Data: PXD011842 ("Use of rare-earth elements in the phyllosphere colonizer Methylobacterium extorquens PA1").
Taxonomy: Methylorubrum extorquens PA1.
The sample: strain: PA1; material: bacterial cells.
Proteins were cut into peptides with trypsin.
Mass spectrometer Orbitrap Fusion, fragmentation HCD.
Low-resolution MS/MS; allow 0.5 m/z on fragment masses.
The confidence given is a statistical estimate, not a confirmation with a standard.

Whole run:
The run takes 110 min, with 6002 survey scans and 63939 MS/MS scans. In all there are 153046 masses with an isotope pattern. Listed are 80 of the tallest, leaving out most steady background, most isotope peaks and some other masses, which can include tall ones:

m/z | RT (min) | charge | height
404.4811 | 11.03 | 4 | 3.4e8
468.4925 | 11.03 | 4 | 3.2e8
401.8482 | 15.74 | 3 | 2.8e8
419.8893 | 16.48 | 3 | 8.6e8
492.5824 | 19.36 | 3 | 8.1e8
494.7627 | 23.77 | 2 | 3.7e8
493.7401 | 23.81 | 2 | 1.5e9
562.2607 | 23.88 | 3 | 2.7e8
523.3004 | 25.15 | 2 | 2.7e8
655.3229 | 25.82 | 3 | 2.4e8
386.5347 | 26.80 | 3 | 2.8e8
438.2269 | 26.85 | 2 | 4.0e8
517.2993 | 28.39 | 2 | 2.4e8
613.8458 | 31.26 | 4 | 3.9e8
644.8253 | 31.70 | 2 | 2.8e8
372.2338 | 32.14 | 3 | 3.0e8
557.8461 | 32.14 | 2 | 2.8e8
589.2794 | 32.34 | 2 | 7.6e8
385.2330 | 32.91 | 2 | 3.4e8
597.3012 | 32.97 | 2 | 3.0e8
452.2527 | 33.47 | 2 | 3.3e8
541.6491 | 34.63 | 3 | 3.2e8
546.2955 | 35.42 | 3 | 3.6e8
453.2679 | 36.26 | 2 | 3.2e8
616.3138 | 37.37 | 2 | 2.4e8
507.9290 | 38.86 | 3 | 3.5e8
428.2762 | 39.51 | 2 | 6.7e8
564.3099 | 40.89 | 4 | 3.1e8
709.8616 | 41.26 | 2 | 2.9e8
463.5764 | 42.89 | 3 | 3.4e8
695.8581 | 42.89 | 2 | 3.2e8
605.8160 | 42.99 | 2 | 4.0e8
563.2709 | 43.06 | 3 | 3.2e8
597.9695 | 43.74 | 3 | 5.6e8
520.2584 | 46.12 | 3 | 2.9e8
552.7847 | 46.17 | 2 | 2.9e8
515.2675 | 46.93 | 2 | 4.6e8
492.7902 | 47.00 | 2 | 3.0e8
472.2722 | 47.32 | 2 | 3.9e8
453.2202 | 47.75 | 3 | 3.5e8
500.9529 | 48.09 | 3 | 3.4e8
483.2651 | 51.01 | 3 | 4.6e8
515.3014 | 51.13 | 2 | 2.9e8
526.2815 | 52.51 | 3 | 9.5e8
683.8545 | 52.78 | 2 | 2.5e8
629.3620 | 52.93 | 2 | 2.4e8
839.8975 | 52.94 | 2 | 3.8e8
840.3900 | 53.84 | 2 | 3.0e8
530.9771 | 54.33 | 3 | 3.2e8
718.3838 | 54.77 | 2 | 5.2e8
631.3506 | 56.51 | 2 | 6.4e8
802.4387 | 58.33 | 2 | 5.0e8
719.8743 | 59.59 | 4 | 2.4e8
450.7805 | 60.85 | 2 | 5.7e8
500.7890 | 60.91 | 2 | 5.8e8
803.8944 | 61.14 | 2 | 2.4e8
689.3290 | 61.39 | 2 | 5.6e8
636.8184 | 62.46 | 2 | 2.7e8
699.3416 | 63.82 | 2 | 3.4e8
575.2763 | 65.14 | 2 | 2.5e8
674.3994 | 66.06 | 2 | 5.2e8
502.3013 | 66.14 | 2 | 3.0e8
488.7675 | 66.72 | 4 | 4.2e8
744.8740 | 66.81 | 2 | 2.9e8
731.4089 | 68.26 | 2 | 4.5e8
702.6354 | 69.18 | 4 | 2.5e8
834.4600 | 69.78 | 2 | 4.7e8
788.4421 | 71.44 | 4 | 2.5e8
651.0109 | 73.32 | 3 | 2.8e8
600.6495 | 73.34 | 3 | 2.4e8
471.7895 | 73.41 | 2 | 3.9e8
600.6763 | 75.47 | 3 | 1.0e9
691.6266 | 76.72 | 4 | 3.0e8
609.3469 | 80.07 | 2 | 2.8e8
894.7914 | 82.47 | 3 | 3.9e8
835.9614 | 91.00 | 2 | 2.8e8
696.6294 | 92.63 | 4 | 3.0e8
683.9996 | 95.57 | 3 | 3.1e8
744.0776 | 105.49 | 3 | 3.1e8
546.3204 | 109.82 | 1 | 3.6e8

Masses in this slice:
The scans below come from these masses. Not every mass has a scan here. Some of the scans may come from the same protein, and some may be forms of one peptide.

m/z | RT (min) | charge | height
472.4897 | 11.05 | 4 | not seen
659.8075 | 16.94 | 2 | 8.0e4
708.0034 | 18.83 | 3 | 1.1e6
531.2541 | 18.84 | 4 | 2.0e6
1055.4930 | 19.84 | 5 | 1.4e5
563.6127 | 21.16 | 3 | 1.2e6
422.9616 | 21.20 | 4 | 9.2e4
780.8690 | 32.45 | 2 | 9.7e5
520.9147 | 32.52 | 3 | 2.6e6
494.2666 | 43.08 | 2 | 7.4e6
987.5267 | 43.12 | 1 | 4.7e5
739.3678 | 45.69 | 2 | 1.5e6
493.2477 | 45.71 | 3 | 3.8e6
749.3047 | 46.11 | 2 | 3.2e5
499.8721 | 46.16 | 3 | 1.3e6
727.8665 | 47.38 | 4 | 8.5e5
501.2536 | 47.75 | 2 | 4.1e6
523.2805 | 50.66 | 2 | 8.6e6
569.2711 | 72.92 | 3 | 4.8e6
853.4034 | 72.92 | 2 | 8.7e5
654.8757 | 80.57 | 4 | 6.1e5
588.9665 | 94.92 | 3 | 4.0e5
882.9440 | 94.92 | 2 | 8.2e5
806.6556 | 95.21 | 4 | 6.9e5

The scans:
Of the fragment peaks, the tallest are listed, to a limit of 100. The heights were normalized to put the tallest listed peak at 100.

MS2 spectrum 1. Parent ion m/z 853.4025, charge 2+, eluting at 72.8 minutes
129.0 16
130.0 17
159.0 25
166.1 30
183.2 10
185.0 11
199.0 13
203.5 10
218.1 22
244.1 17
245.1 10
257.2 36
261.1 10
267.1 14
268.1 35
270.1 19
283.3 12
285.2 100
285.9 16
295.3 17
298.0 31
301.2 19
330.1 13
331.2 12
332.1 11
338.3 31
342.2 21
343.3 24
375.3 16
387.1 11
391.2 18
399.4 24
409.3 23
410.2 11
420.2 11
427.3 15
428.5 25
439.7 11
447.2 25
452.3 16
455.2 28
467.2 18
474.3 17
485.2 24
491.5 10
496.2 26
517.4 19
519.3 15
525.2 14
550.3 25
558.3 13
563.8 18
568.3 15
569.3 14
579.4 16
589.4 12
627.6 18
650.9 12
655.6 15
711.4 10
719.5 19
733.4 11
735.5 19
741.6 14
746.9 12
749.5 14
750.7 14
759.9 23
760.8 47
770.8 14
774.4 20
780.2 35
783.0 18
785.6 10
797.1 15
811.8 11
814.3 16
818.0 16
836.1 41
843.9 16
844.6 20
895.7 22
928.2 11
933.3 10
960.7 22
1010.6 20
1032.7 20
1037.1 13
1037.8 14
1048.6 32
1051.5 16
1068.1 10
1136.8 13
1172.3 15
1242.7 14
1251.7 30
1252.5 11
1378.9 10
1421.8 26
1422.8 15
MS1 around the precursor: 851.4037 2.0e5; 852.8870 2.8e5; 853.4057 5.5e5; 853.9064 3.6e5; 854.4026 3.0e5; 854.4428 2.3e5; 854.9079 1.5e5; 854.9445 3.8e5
Call: FHGLDGDGFDQWIAK
Estimated probability: 99%
Other possibilities: none found
Protein: Ubiquinol oxidase polypeptide II (cyoA, A0A2N9AK02, Methylorubrum extorquens)
Interpreted peaks: 218.1 [y2] | 517.4 [y4] | 760.8 [y6] | 1136.8 [y10] | 1251.7 [y11] | 1421.8 [y13] | 780.2 [y14++] | 285.2 [b2] | 342.2 [b3] | 455.2 [b4] | 267.1 [b2-H2O] | 257.2 [a2] | 427.3 [a4] | 844.6 [precursor-H2O++] | 159.0 [immonium W] | 1252.5 [y11 13C] | 1422.8 [y13 13C]

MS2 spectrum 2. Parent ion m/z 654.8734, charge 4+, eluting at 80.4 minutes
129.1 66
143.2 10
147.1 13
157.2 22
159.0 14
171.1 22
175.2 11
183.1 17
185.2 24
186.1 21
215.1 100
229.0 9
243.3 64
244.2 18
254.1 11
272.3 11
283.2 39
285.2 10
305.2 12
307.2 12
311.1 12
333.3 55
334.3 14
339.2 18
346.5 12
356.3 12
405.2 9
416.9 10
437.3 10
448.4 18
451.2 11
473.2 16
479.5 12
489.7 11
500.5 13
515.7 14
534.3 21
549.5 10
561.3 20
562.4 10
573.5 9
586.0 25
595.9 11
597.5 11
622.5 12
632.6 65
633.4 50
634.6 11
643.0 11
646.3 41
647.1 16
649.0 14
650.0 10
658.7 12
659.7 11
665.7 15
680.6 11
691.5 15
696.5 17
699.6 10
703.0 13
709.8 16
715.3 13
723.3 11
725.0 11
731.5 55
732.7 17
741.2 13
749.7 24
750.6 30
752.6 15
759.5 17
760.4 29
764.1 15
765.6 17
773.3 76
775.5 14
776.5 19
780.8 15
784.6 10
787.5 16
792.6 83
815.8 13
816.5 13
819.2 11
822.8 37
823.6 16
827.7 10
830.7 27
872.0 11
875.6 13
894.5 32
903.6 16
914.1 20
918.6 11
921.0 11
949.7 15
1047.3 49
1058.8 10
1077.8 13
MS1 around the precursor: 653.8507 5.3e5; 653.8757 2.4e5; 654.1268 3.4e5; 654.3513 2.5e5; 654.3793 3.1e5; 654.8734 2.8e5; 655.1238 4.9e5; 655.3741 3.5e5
Call: IEPGKPVAAEVKPLEVEVVALDWK
Estimated probability: 99%
Other possibilities: none found
Protein: Ubiquinol oxidase polypeptide II (cyoA, A0A2N9AK02, Methylorubrum extorquens)
Interpreted peaks: 147.1 [y1] | 333.3 [y2] | 448.4 [y3] | 561.3 [y4] | 632.6 [y5] | 731.5 [y6] | 830.7 [y7] | 1058.8 [y9] | 699.6 [y12++] | 243.3 [b2] | 622.5 [b6] | 792.6 [b8] | 894.5 [b17++] | 129.1 [y1-H2O] | 215.1 [a2] | 159.0 [immonium W] | 562.4 [y4 13C]

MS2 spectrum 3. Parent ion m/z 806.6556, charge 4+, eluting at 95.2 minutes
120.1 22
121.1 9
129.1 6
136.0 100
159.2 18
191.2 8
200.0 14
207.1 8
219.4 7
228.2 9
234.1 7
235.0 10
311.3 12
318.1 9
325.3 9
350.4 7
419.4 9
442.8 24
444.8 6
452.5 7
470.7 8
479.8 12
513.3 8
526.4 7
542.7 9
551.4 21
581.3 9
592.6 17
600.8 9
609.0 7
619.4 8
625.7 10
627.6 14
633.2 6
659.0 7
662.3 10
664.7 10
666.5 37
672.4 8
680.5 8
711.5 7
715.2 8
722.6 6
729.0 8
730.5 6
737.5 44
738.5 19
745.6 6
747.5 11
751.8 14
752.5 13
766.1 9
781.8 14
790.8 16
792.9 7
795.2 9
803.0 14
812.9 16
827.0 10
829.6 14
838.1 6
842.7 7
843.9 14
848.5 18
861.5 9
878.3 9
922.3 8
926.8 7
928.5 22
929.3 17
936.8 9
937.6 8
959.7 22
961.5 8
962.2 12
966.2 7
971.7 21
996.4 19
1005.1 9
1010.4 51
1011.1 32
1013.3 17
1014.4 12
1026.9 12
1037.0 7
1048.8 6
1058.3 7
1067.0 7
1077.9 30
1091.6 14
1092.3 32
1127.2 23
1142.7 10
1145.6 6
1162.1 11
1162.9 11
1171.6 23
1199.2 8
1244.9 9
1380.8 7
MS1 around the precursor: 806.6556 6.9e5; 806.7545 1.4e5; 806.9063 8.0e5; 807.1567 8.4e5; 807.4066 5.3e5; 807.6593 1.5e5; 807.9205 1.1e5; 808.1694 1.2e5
Call: DAYLELERPSERVPVTYYASFADGLFSK
Estimated probability: 99%
Other possibilities: none found
Protein: Ubiquinol oxidase polypeptide II (cyoA, A0A2N9AK02, Methylorubrum extorquens)
Interpreted peaks: 191.2 [y3++] | 551.4 [y5] | 666.5 [y6] | 737.5 [y7] | 442.8 [y8++] | 971.7 [y9] | 961.5 [y17++] | 350.4 [b3] | 592.6 [b5] | 730.5 [b12++] | 928.5 [b16++] | 1010.4 [b17++] | 1091.6 [b18++] | 1127.2 [b19++] | 159.2 [a2] | 878.3 [b15++ or y23+++] | 120.1 [immonium F] | 136.0 [immonium Y] | 738.5 [y7 13C]

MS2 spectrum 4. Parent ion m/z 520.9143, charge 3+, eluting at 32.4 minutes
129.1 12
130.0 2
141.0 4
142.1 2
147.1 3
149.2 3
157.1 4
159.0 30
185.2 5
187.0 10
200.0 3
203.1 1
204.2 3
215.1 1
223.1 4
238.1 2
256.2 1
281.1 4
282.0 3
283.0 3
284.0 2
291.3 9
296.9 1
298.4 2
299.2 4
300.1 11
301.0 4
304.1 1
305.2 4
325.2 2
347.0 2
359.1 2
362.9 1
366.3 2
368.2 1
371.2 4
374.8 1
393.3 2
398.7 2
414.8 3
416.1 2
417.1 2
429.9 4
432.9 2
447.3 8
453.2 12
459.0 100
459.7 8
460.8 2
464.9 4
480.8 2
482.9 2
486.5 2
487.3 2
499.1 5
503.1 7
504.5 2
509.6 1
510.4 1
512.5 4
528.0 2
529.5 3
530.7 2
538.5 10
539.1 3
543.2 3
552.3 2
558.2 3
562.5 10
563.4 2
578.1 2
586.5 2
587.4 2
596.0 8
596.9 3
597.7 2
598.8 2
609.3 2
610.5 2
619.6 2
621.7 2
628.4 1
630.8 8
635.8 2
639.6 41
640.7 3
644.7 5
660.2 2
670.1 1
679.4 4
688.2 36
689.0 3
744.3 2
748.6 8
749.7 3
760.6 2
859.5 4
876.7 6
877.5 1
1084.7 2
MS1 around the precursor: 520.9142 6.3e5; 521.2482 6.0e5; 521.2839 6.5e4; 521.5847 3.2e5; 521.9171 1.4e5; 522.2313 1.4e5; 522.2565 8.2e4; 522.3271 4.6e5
Call: DAPSDAKQWDGVSGK
Estimated probability: 99%
Other possibilities: none found
Protein: Ferredoxin (KEC54_21880, A0AAX3WCB5, Methylorubrum extorquens)
Interpreted peaks: 147.1 [y1] | 204.2 [y2] | 291.3 [y3] | 447.3 [y5] | 562.5 [y6] | 748.6 [y7] | 876.7 [y8] | 503.1 [y9++] | 538.5 [y10++] | 596.0 [y11++] | 639.6 [y12++] | 688.2 [y13++] | 459.0 [y13+++] | 371.2 [b4] | 486.5 [b5] | 129.1 [y1-H2O] | 453.2 [y13-H2O+++] | 159.0 [immonium W] | 563.4 [y6 13C] | 749.7 [y7 13C] | 877.5 [y8 13C]

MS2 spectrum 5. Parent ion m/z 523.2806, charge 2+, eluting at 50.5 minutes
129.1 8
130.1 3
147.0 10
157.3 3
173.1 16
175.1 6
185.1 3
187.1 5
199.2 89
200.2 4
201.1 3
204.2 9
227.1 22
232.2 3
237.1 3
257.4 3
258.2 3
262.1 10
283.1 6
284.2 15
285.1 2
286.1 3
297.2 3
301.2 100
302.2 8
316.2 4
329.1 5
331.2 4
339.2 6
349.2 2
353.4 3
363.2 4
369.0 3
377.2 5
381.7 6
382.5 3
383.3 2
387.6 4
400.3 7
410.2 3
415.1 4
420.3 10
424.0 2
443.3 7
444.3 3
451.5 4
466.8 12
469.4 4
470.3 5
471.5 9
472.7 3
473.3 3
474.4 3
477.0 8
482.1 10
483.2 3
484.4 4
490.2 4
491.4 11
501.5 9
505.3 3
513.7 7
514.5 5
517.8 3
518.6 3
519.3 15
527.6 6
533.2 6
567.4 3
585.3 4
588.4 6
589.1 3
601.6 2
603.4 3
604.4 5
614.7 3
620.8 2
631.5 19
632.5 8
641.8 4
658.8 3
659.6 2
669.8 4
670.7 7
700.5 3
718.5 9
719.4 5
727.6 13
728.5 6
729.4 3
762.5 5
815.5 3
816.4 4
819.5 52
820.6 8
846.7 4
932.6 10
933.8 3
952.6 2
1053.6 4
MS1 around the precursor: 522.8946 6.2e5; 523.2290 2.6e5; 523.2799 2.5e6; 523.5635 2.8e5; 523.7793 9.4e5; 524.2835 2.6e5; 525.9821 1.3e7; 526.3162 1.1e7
Call: ILGMC(+57.02)AVPGK
Estimated probability: 99%
Other possibilities: none found
Protein: Ubiquinol oxidase polypeptide II (cyoA, A0A2N9AK02, Methylorubrum extorquens)
Interpreted peaks: 147.0 [y1] | 204.2 [y2] | 301.2 [y3] | 400.3 [y4] | 471.5 [y5] | 631.5 [y6] | 762.5 [y7] | 819.5 [y8] | 932.6 [y9] | 466.8 [y9++] | 227.1 [b2] | 284.2 [b3] | 129.1 [y1-H2O] | 187.1 [y2-NH3] | 727.6 [b7-H2O] | 199.2 [a2] | 472.7 [y5 13C] | 632.5 [y6 13C] | 728.5 [b7-H2O 13C] | 820.6 [y8 13C]

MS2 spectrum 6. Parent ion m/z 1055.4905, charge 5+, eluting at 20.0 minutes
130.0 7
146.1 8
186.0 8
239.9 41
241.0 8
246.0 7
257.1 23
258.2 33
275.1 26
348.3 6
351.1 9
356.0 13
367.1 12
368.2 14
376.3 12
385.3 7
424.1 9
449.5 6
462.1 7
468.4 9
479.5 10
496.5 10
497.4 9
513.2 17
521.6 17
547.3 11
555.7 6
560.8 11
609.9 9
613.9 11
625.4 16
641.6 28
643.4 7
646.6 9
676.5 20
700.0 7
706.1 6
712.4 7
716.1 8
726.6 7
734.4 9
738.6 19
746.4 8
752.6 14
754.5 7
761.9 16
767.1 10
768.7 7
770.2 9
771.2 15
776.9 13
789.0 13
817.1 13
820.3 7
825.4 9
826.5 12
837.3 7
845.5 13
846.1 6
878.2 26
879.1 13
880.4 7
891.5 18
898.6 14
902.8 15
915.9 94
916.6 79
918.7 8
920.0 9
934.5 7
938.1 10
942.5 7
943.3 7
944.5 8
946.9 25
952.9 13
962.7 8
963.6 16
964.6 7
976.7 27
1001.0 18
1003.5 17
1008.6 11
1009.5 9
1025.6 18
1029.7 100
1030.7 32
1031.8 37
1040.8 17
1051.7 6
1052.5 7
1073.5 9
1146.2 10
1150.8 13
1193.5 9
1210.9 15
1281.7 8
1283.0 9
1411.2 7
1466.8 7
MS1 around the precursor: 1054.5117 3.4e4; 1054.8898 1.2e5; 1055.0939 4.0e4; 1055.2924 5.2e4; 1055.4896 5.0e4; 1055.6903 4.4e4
Call: unidentified

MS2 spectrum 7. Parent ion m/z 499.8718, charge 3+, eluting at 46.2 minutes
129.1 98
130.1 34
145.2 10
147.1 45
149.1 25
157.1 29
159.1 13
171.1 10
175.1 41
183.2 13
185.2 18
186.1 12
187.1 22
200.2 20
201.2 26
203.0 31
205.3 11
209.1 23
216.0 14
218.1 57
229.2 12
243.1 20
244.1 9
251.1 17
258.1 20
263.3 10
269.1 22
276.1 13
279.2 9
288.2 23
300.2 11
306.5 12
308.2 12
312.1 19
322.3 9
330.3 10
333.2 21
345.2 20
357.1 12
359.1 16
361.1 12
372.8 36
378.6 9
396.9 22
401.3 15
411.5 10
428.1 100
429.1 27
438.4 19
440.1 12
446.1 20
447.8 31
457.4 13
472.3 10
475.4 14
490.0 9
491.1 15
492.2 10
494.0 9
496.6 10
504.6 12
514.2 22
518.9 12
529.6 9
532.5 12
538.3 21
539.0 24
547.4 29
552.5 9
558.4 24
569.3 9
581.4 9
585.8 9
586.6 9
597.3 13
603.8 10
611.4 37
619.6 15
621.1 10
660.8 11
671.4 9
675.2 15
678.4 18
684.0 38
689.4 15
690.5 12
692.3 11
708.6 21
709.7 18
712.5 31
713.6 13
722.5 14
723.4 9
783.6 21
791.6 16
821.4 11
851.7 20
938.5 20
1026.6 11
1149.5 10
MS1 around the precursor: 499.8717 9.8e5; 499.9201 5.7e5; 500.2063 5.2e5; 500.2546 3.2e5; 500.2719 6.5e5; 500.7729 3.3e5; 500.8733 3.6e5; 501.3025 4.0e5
Call: MC(+57.02)MHEMMTIDAK
Estimated probability: 99%
Other possibilities: none found
Protein: Ubiquinol oxidase polypeptide II (cyoA, A0A2N9AK02, Methylorubrum extorquens)
Interpreted peaks: 147.1 [y1] | 218.1 [y2] | 333.2 [y3] | 446.1 [y4] | 547.4 [y5] | 678.4 [y6] | 938.5 [y8] | 538.3 [y9++] | 603.8 [y10++] | 684.0 [y11++] | 345.2 [b5++] | 129.1 [y1-H2O] | 200.2 [y2-H2O] | 494.0 [precursor-H2O+++]

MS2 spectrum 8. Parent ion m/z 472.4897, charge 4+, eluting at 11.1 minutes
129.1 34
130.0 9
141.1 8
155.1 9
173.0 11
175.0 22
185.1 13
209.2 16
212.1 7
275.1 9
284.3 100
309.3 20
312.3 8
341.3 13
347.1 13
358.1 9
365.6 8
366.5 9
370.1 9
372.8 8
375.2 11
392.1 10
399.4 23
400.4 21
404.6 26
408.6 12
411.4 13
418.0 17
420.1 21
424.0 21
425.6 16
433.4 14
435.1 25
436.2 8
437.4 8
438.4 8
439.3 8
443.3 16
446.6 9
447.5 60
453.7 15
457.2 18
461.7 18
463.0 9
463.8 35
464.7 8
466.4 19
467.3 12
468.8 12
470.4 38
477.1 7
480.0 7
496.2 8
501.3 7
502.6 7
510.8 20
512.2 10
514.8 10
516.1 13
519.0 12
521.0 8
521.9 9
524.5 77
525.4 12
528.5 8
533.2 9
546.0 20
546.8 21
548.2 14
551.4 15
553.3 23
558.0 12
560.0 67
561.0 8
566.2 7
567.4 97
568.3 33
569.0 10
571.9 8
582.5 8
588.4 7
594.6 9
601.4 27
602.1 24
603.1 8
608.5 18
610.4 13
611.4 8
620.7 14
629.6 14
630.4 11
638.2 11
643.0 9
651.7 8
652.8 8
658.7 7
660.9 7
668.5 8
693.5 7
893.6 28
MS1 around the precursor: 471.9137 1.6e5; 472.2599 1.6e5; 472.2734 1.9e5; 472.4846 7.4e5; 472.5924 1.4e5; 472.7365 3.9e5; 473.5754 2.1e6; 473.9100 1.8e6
Call: HVQRGDEAPGATTPASHR
Estimated probability: 90%
Other possibilities: none found
Protein: Ubiquinol oxidase polypeptide II (cyoA, A0A2N9AK02, Methylorubrum extorquens)
Interpreted peaks: 175.0 [y1] | 312.3 [y2] | 399.4 [y3] | 470.4 [y4] | 567.4 [y5] | 284.3 [y5++] | 668.5 [y6] | 693.5 [b6] | 893.6 [b8] | 447.5 [b8++] | 524.5 [b10++] | 560.0 [b11++] | 610.4 [b12++] | 660.9 [b13++] | 209.2 [a2] | 568.3 [y5 13C]

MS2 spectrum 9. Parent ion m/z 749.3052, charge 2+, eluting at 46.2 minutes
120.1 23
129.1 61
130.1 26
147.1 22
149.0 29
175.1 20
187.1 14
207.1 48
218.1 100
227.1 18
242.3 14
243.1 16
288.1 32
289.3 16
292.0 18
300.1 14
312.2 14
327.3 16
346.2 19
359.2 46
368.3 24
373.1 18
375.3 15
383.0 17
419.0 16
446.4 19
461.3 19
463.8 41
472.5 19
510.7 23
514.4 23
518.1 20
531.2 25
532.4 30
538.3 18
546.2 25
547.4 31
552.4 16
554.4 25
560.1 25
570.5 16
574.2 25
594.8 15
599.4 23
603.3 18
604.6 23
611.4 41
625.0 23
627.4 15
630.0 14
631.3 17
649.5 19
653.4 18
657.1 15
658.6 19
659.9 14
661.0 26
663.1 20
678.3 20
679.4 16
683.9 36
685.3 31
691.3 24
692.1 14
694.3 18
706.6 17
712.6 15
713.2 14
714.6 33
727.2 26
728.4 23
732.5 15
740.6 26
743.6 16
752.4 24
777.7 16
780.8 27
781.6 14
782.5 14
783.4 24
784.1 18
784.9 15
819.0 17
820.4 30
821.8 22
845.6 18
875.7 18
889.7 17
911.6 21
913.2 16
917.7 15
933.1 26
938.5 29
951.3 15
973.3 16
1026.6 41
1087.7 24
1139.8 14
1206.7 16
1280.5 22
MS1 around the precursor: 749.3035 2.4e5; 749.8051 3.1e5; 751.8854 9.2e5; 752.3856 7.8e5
Same neutral mass as scan 7, in a different charge state and at about the same time. Shared peaks include that scan's y1, y2, y4, y5, y6, y8 and y11++.
Call: MC(+57.02)MHEMMTIDAK
Estimated probability: 98%
Other possibilities: none found
Protein: Ubiquinol oxidase polypeptide II (cyoA, A0A2N9AK02, Methylorubrum extorquens)
Interpreted peaks: 147.1 [y1] | 218.1 [y2] | 446.4 [y4] | 547.4 [y5] | 678.3 [y6] | 938.5 [y8] | 1206.7 [y10] | 683.9 [y11++] | 292.0 [b2] | 560.1 [b4] | 820.4 [b6] | 951.3 [b7] | 1280.5 [b10] | 129.1 [y1-H2O] | 740.6 [precursor-H2O++]

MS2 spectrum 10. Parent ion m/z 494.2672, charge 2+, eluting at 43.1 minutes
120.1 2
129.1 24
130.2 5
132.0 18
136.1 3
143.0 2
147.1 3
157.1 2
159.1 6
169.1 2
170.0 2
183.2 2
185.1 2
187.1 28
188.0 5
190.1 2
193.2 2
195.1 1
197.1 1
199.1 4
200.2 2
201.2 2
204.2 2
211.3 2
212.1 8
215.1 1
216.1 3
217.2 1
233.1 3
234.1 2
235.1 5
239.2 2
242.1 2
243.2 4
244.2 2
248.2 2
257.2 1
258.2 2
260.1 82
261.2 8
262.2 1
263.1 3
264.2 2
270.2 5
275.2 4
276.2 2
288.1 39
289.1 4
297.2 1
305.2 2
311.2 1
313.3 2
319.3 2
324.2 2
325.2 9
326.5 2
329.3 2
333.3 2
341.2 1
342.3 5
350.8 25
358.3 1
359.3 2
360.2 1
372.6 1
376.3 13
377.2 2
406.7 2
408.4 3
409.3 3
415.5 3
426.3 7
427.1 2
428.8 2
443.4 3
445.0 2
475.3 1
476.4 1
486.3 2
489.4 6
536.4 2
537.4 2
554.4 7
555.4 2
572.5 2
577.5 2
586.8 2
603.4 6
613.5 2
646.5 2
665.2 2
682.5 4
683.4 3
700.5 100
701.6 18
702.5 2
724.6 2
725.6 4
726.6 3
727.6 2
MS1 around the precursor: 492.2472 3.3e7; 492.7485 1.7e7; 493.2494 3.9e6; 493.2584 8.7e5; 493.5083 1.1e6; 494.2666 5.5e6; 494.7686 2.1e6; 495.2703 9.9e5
Call: TWPNITQK
Estimated probability: 99%
Other possibilities: none found
Protein: Ferredoxin (KEC54_21880, A0AAX3WCB5, Methylorubrum extorquens)
Interpreted peaks: 147.1 [y1] | 275.2 [y2] | 376.3 [y3] | 489.4 [y4] | 603.4 [y5] | 700.5 [y6] | 350.8 [y6++] | 288.1 [b2] | 129.1 [y1-H2O] | 682.5 [y6-H2O] | 270.2 [b2-H2O] | 260.1 [a2] | 377.2 [y3 13C] | 701.6 [y6 13C]

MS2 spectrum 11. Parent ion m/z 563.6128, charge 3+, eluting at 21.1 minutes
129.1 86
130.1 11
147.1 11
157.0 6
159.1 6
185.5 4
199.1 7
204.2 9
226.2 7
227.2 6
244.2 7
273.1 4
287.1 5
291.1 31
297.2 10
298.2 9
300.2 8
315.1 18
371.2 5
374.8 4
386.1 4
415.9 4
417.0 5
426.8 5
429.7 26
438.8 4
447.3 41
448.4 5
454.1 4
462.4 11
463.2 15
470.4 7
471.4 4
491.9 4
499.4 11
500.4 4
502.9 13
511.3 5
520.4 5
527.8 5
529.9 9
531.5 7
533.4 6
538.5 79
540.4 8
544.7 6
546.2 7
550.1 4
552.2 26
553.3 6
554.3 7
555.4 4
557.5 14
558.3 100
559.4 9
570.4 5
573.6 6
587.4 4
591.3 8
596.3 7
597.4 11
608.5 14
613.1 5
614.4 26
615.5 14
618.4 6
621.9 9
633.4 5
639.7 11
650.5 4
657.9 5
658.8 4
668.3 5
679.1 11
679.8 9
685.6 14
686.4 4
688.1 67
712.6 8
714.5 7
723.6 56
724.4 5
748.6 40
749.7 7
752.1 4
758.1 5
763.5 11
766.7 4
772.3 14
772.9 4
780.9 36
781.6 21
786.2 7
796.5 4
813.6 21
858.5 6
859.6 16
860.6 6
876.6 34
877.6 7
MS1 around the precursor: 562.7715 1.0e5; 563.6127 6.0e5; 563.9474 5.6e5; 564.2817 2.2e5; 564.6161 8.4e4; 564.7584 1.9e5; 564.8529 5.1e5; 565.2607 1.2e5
Against scan 4, this peptide measures about 128.10 Da heavier. Recurring here: that scan's y3, y5, y7, y8, y9++, y10++, y12++ and y13++. Shifted by that mass: that scan's b4 to 499.4 (b5 here), b5 to 614.4 (b6 here).
Call: KDAPSDAKQWDGVSGK
Estimated probability: 99%
Other possibilities: none found
Protein: Ferredoxin (KEC54_21880, A0AAX3WCB5, Methylorubrum extorquens)
Interpreted peaks: 147.1 [y1] | 204.2 [y2] | 291.1 [y3] | 447.3 [y5] | 748.6 [y7] | 876.6 [y8] | 502.9 [y9++] | 538.5 [y10++] | 639.7 [y12++] | 688.1 [y13++] | 723.6 [y14++] | 780.9 [y15++] | 244.2 [b2] | 499.4 [b5] | 614.4 [b6] | 685.6 [b7] | 813.6 [b8] | 621.9 [b11++] | 129.1 [y1-H2O] | 679.1 [y13-H2O++] | 297.2 [b3-H2O] | 597.4 [b6-NH3] | 462.4 [b9-H2O++] | 772.3 [b15++ or y15-H2O++] | 448.4 [y5 13C] | 500.4 [b5 13C] | 615.5 [b6 13C] | 686.4 [b7 13C] | 749.7 [y7 13C] | 877.6 [y8 13C]

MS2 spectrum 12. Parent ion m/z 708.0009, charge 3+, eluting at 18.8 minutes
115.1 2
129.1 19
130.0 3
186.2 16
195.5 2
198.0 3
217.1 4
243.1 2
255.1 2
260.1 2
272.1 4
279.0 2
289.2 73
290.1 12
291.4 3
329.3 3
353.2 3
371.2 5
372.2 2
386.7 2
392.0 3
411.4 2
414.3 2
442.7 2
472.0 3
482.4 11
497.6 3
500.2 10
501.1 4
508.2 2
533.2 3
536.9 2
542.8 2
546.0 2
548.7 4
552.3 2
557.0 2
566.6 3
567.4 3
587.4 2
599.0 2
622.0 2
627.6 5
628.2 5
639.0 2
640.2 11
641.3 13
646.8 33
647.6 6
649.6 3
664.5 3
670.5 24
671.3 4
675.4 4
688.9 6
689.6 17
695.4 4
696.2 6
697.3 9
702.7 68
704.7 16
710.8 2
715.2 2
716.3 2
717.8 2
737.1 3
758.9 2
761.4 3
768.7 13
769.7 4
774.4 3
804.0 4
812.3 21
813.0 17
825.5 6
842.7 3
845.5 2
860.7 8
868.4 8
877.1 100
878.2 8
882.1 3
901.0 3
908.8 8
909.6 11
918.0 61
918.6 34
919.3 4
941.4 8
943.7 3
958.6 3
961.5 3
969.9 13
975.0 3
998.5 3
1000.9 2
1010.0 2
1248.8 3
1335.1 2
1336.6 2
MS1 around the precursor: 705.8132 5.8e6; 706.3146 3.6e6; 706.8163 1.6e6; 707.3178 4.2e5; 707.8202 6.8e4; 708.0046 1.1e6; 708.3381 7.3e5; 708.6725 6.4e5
Call: GGAGKESQENAERLQYDNR
Estimated probability: 99%
Other possibilities: none found
Protein: Ubiquinol oxidase polypeptide II (cyoA, A0A2N9AK02, Methylorubrum extorquens)
Interpreted peaks: 289.2 [y2] | 640.2 [y10++] | 704.7 [y11++] | 768.7 [y12++] | 812.3 [y13++] | 670.5 [y17+++] | 115.1 [b2] | 243.1 [b4] | 371.2 [b5] | 500.2 [b6] | 587.4 [b7] | 958.6 [b10] | 272.1 [y2-NH3] | 353.2 [b5-H2O] | 697.3 [b8-H2O] | 186.2 [b3 or b5++] | 501.1 [b6 13C]

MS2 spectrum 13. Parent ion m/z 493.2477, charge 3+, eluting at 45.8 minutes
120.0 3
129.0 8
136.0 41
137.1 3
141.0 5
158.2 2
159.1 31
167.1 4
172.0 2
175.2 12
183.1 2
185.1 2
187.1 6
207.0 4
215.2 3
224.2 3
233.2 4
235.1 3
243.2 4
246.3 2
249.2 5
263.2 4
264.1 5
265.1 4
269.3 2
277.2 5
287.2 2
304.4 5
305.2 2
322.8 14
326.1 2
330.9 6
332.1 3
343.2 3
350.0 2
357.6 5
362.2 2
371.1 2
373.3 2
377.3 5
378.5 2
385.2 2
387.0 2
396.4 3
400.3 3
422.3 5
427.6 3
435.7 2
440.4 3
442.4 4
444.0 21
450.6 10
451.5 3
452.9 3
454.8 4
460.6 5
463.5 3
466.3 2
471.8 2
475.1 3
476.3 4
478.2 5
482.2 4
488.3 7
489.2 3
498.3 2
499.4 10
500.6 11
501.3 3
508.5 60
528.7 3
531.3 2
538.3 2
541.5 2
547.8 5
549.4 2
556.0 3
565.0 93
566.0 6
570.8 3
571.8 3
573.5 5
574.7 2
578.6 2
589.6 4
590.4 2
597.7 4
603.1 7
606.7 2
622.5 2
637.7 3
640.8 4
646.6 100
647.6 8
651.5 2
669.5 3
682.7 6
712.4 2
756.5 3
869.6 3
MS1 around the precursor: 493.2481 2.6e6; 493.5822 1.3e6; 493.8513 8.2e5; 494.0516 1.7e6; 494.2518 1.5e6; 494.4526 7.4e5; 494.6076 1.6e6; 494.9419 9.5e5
Call: DAYLELERPSER
Estimated probability: 99%
Other possibilities: none found
Protein: Ubiquinol oxidase polypeptide II (cyoA, A0A2N9AK02, Methylorubrum extorquens)
Interpreted peaks: 175.2 [y1] | 488.3 [y4] | 322.8 [y5++] | 444.0 [y7++] | 508.5 [y8++] | 565.0 [y9++] | 646.6 [y10++] | 187.1 [b2] | 499.4 [y8-H2O++] | 159.1 [a2] | 136.0 [immonium Y] | 489.2 [y4 13C]

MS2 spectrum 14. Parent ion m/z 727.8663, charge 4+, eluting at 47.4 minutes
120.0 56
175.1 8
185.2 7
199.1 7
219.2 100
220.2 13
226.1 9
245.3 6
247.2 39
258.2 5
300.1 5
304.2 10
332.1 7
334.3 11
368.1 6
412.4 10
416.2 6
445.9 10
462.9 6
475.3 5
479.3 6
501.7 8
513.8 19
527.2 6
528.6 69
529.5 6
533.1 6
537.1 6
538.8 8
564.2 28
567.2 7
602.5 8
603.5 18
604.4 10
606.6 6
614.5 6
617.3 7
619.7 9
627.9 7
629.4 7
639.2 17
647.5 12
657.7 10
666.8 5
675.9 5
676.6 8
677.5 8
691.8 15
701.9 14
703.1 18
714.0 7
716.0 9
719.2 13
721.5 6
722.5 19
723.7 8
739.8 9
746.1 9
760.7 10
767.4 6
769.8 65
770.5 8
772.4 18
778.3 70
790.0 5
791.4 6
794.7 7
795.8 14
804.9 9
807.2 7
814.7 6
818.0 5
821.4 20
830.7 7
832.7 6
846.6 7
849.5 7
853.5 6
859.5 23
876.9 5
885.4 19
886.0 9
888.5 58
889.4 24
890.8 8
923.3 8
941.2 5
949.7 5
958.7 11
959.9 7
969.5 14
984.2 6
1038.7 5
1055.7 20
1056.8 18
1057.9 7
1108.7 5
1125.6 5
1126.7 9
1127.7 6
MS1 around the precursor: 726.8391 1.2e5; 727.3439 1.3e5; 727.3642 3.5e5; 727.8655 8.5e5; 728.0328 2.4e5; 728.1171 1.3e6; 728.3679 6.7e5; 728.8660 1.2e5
Call: FVSDEPQERAPDPGAADAPGAEVTVVKR
Estimated probability: 90%
Other possibilities: none found
Protein: M23 family metallopeptidase (KEC54_05865, A0AAX3WK70, Methylorubrum extorquens)
Interpreted peaks: 175.1 [y1] | 602.5 [y5] | 830.7 [y7] | 958.7 [y9] | 1055.7 [y10] | 528.6 [y10++] | 1126.7 [y11] | 564.2 [y11++] | 769.8 [y16++] | 513.8 [y16+++] | 703.1 [y21+++] | 859.5 [y25+++] | 888.5 [y26+++] | 247.2 [b2] | 334.3 [b3] | 1038.7 [y10-NH3] | 219.2 [a2] | 120.0 [immonium F] | 1127.7 [y11 13C]

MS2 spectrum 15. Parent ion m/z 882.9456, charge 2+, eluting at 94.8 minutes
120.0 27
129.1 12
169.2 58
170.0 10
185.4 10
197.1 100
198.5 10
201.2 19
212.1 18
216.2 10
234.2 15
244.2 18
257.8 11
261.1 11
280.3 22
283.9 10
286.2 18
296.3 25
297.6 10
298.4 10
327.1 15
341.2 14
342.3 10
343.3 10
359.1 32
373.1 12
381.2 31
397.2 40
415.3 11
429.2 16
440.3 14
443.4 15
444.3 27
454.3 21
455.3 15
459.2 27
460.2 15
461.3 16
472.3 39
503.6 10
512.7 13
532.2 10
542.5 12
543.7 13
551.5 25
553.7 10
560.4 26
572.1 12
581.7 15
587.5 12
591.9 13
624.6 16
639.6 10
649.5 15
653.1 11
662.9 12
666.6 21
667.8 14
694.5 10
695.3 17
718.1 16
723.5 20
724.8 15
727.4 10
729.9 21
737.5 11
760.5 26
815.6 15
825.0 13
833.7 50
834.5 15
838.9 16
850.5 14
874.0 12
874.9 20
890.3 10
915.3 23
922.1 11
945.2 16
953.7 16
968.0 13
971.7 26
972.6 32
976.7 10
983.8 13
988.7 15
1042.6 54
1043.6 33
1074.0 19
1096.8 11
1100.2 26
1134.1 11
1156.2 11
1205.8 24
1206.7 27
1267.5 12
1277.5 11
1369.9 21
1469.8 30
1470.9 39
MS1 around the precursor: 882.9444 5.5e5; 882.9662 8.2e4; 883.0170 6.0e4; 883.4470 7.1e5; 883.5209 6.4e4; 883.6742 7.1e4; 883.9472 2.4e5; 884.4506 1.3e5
Compared with scan 3, this peptide measures about 1458.72 Da lighter. Shared peaks include that scan's y5, y7 and y9.
Call: VPVTYYASFADGLFSK
Estimated probability: 99%
Other possibilities: none found
Protein: Ubiquinol oxidase polypeptide II (cyoA, A0A2N9AK02, Methylorubrum extorquens)
Interpreted peaks: 234.2 [y2] | 381.2 [y3] | 551.5 [y5] | 737.5 [y7] | 971.7 [y9] | 1042.6 [y10] | 1205.8 [y11] | 1469.8 [y13] | 833.7 [y15++] | 197.1 [b2] | 296.3 [b3] | 397.2 [b4] | 560.4 [b5] | 723.5 [b6] | 129.1 [y1-H2O] | 216.2 [y2-H2O] | 542.5 [b5-H2O] | 169.2 [a2] | 874.0 [precursor-H2O++] | 120.0 [immonium F] | 1043.6 [y10 13C]

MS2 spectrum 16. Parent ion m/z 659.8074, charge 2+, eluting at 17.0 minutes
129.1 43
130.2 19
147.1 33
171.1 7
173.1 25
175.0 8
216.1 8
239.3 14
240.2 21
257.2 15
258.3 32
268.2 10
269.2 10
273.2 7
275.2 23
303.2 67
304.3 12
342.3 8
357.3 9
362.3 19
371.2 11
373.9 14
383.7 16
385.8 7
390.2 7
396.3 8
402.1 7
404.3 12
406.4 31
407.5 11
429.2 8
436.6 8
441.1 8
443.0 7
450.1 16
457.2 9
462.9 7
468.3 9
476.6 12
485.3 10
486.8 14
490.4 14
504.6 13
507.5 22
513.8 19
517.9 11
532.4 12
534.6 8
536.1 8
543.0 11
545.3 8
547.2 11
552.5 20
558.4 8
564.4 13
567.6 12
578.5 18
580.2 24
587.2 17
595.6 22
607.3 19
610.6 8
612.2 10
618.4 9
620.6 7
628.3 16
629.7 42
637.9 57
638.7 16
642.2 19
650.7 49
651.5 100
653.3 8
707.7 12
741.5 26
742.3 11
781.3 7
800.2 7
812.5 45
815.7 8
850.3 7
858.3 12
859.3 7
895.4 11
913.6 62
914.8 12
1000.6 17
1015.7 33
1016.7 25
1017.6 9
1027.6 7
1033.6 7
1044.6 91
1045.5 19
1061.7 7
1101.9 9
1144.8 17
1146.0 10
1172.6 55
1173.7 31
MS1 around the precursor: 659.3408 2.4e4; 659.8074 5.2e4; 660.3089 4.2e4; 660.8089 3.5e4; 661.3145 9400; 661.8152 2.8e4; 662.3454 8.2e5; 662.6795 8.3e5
Call: (-17.03)-QRDQTEATMQK
Estimated probability: 99%
Other possibilities: none found
Protein: M23 family metallopeptidase (KEC54_05865, A0AAX3WK70, Methylorubrum extorquens)
Interpreted peaks: 147.1 [y1] | 275.2 [y2] | 406.4 [y3] | 507.5 [y4] | 578.5 [y5] | 268.2 [b2] | 741.5 [b6] | 812.5 [b7] | 913.6 [b8] | 1044.6 [b9] | 1172.6 [b10] | 129.1 [y1-H2O] | 490.4 [y4-NH3] | 1033.6 [y9-H2O] | 895.4 [b8-H2O] | 1027.6 [b9-NH3] | 240.2 [a2] | 650.7 [precursor-H2O++] | 407.5 [y3 13C] | 914.8 [b8 13C] | 1045.5 [b9 13C] | 1173.7 [b10 13C]

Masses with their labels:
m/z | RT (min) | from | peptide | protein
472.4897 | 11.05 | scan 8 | HVQRGDEAPGATTPASHR | cyoA
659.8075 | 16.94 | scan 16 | (-17.03)-QRDQTEATMQK | M23 family metallopeptidase (A0AAX3WK70)
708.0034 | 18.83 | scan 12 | GGAGKESQENAERLQYDNR | cyoA
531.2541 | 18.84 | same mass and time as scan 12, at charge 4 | GGAGKESQENAERLQYDNR | cyoA
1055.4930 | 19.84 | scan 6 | unknown | -
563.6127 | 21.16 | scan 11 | KDAPSDAKQWDGVSGK | Ferredoxin (A0AAX3WCB5)
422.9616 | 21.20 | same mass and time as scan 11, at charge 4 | KDAPSDAKQWDGVSGK | Ferredoxin (A0AAX3WCB5)
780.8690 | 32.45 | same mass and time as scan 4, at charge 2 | DAPSDAKQWDGVSGK | Ferredoxin (A0AAX3WCB5)
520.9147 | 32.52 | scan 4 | DAPSDAKQWDGVSGK | Ferredoxin (A0AAX3WCB5)
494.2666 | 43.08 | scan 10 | TWPNITQK | Ferredoxin (A0AAX3WCB5)
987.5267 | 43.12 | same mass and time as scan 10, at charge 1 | TWPNITQK | Ferredoxin (A0AAX3WCB5)
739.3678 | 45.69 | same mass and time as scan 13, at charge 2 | DAYLELERPSER | cyoA
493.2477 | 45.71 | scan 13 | DAYLELERPSER | cyoA
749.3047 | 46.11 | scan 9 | MC(+57.02)MHEMMTIDAK | cyoA
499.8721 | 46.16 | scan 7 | MC(+57.02)MHEMMTIDAK | cyoA
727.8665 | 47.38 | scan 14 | FVSDEPQERAPDPGAADAPGAEVTVVKR | M23 family metallopeptidase (A0AAX3WK70)
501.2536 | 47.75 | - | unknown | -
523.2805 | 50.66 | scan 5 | ILGMC(+57.02)AVPGK | cyoA
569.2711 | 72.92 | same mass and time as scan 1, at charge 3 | FHGLDGDGFDQWIAK | cyoA
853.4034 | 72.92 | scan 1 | FHGLDGDGFDQWIAK | cyoA
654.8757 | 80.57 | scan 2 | IEPGKPVAAEVKPLEVEVVALDWK | cyoA
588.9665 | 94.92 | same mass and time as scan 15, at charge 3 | VPVTYYASFADGLFSK | cyoA
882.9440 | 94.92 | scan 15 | VPVTYYASFADGLFSK | cyoA
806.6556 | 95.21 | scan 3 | DAYLELERPSERVPVTYYASFADGLFSK | cyoA

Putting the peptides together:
- Scans 1, 2, 3, 5, 7, 8, 9, 12, 13 and 15: 9 peptides of Ubiquinol oxidase polypeptide II (cyoA, A0A2N9AK02, Methylorubrum extorquens). These scans cover residues 140-163, 248-262 and 273-359 of its 387 residues.
- Scans 4, 10 and 11: 3 peptides of Ferredoxin (KEC54_21880, A0AAX3WCB5, Methylorubrum extorquens). These scans cover residues 76-99 of its 112 residues.
- Scans 14 and 16: 2 peptides of M23 family metallopeptidase (KEC54_05865, A0AAX3WK70, Methylorubrum extorquens). These scans cover residues 170-197 and 673-683 of its 697 residues.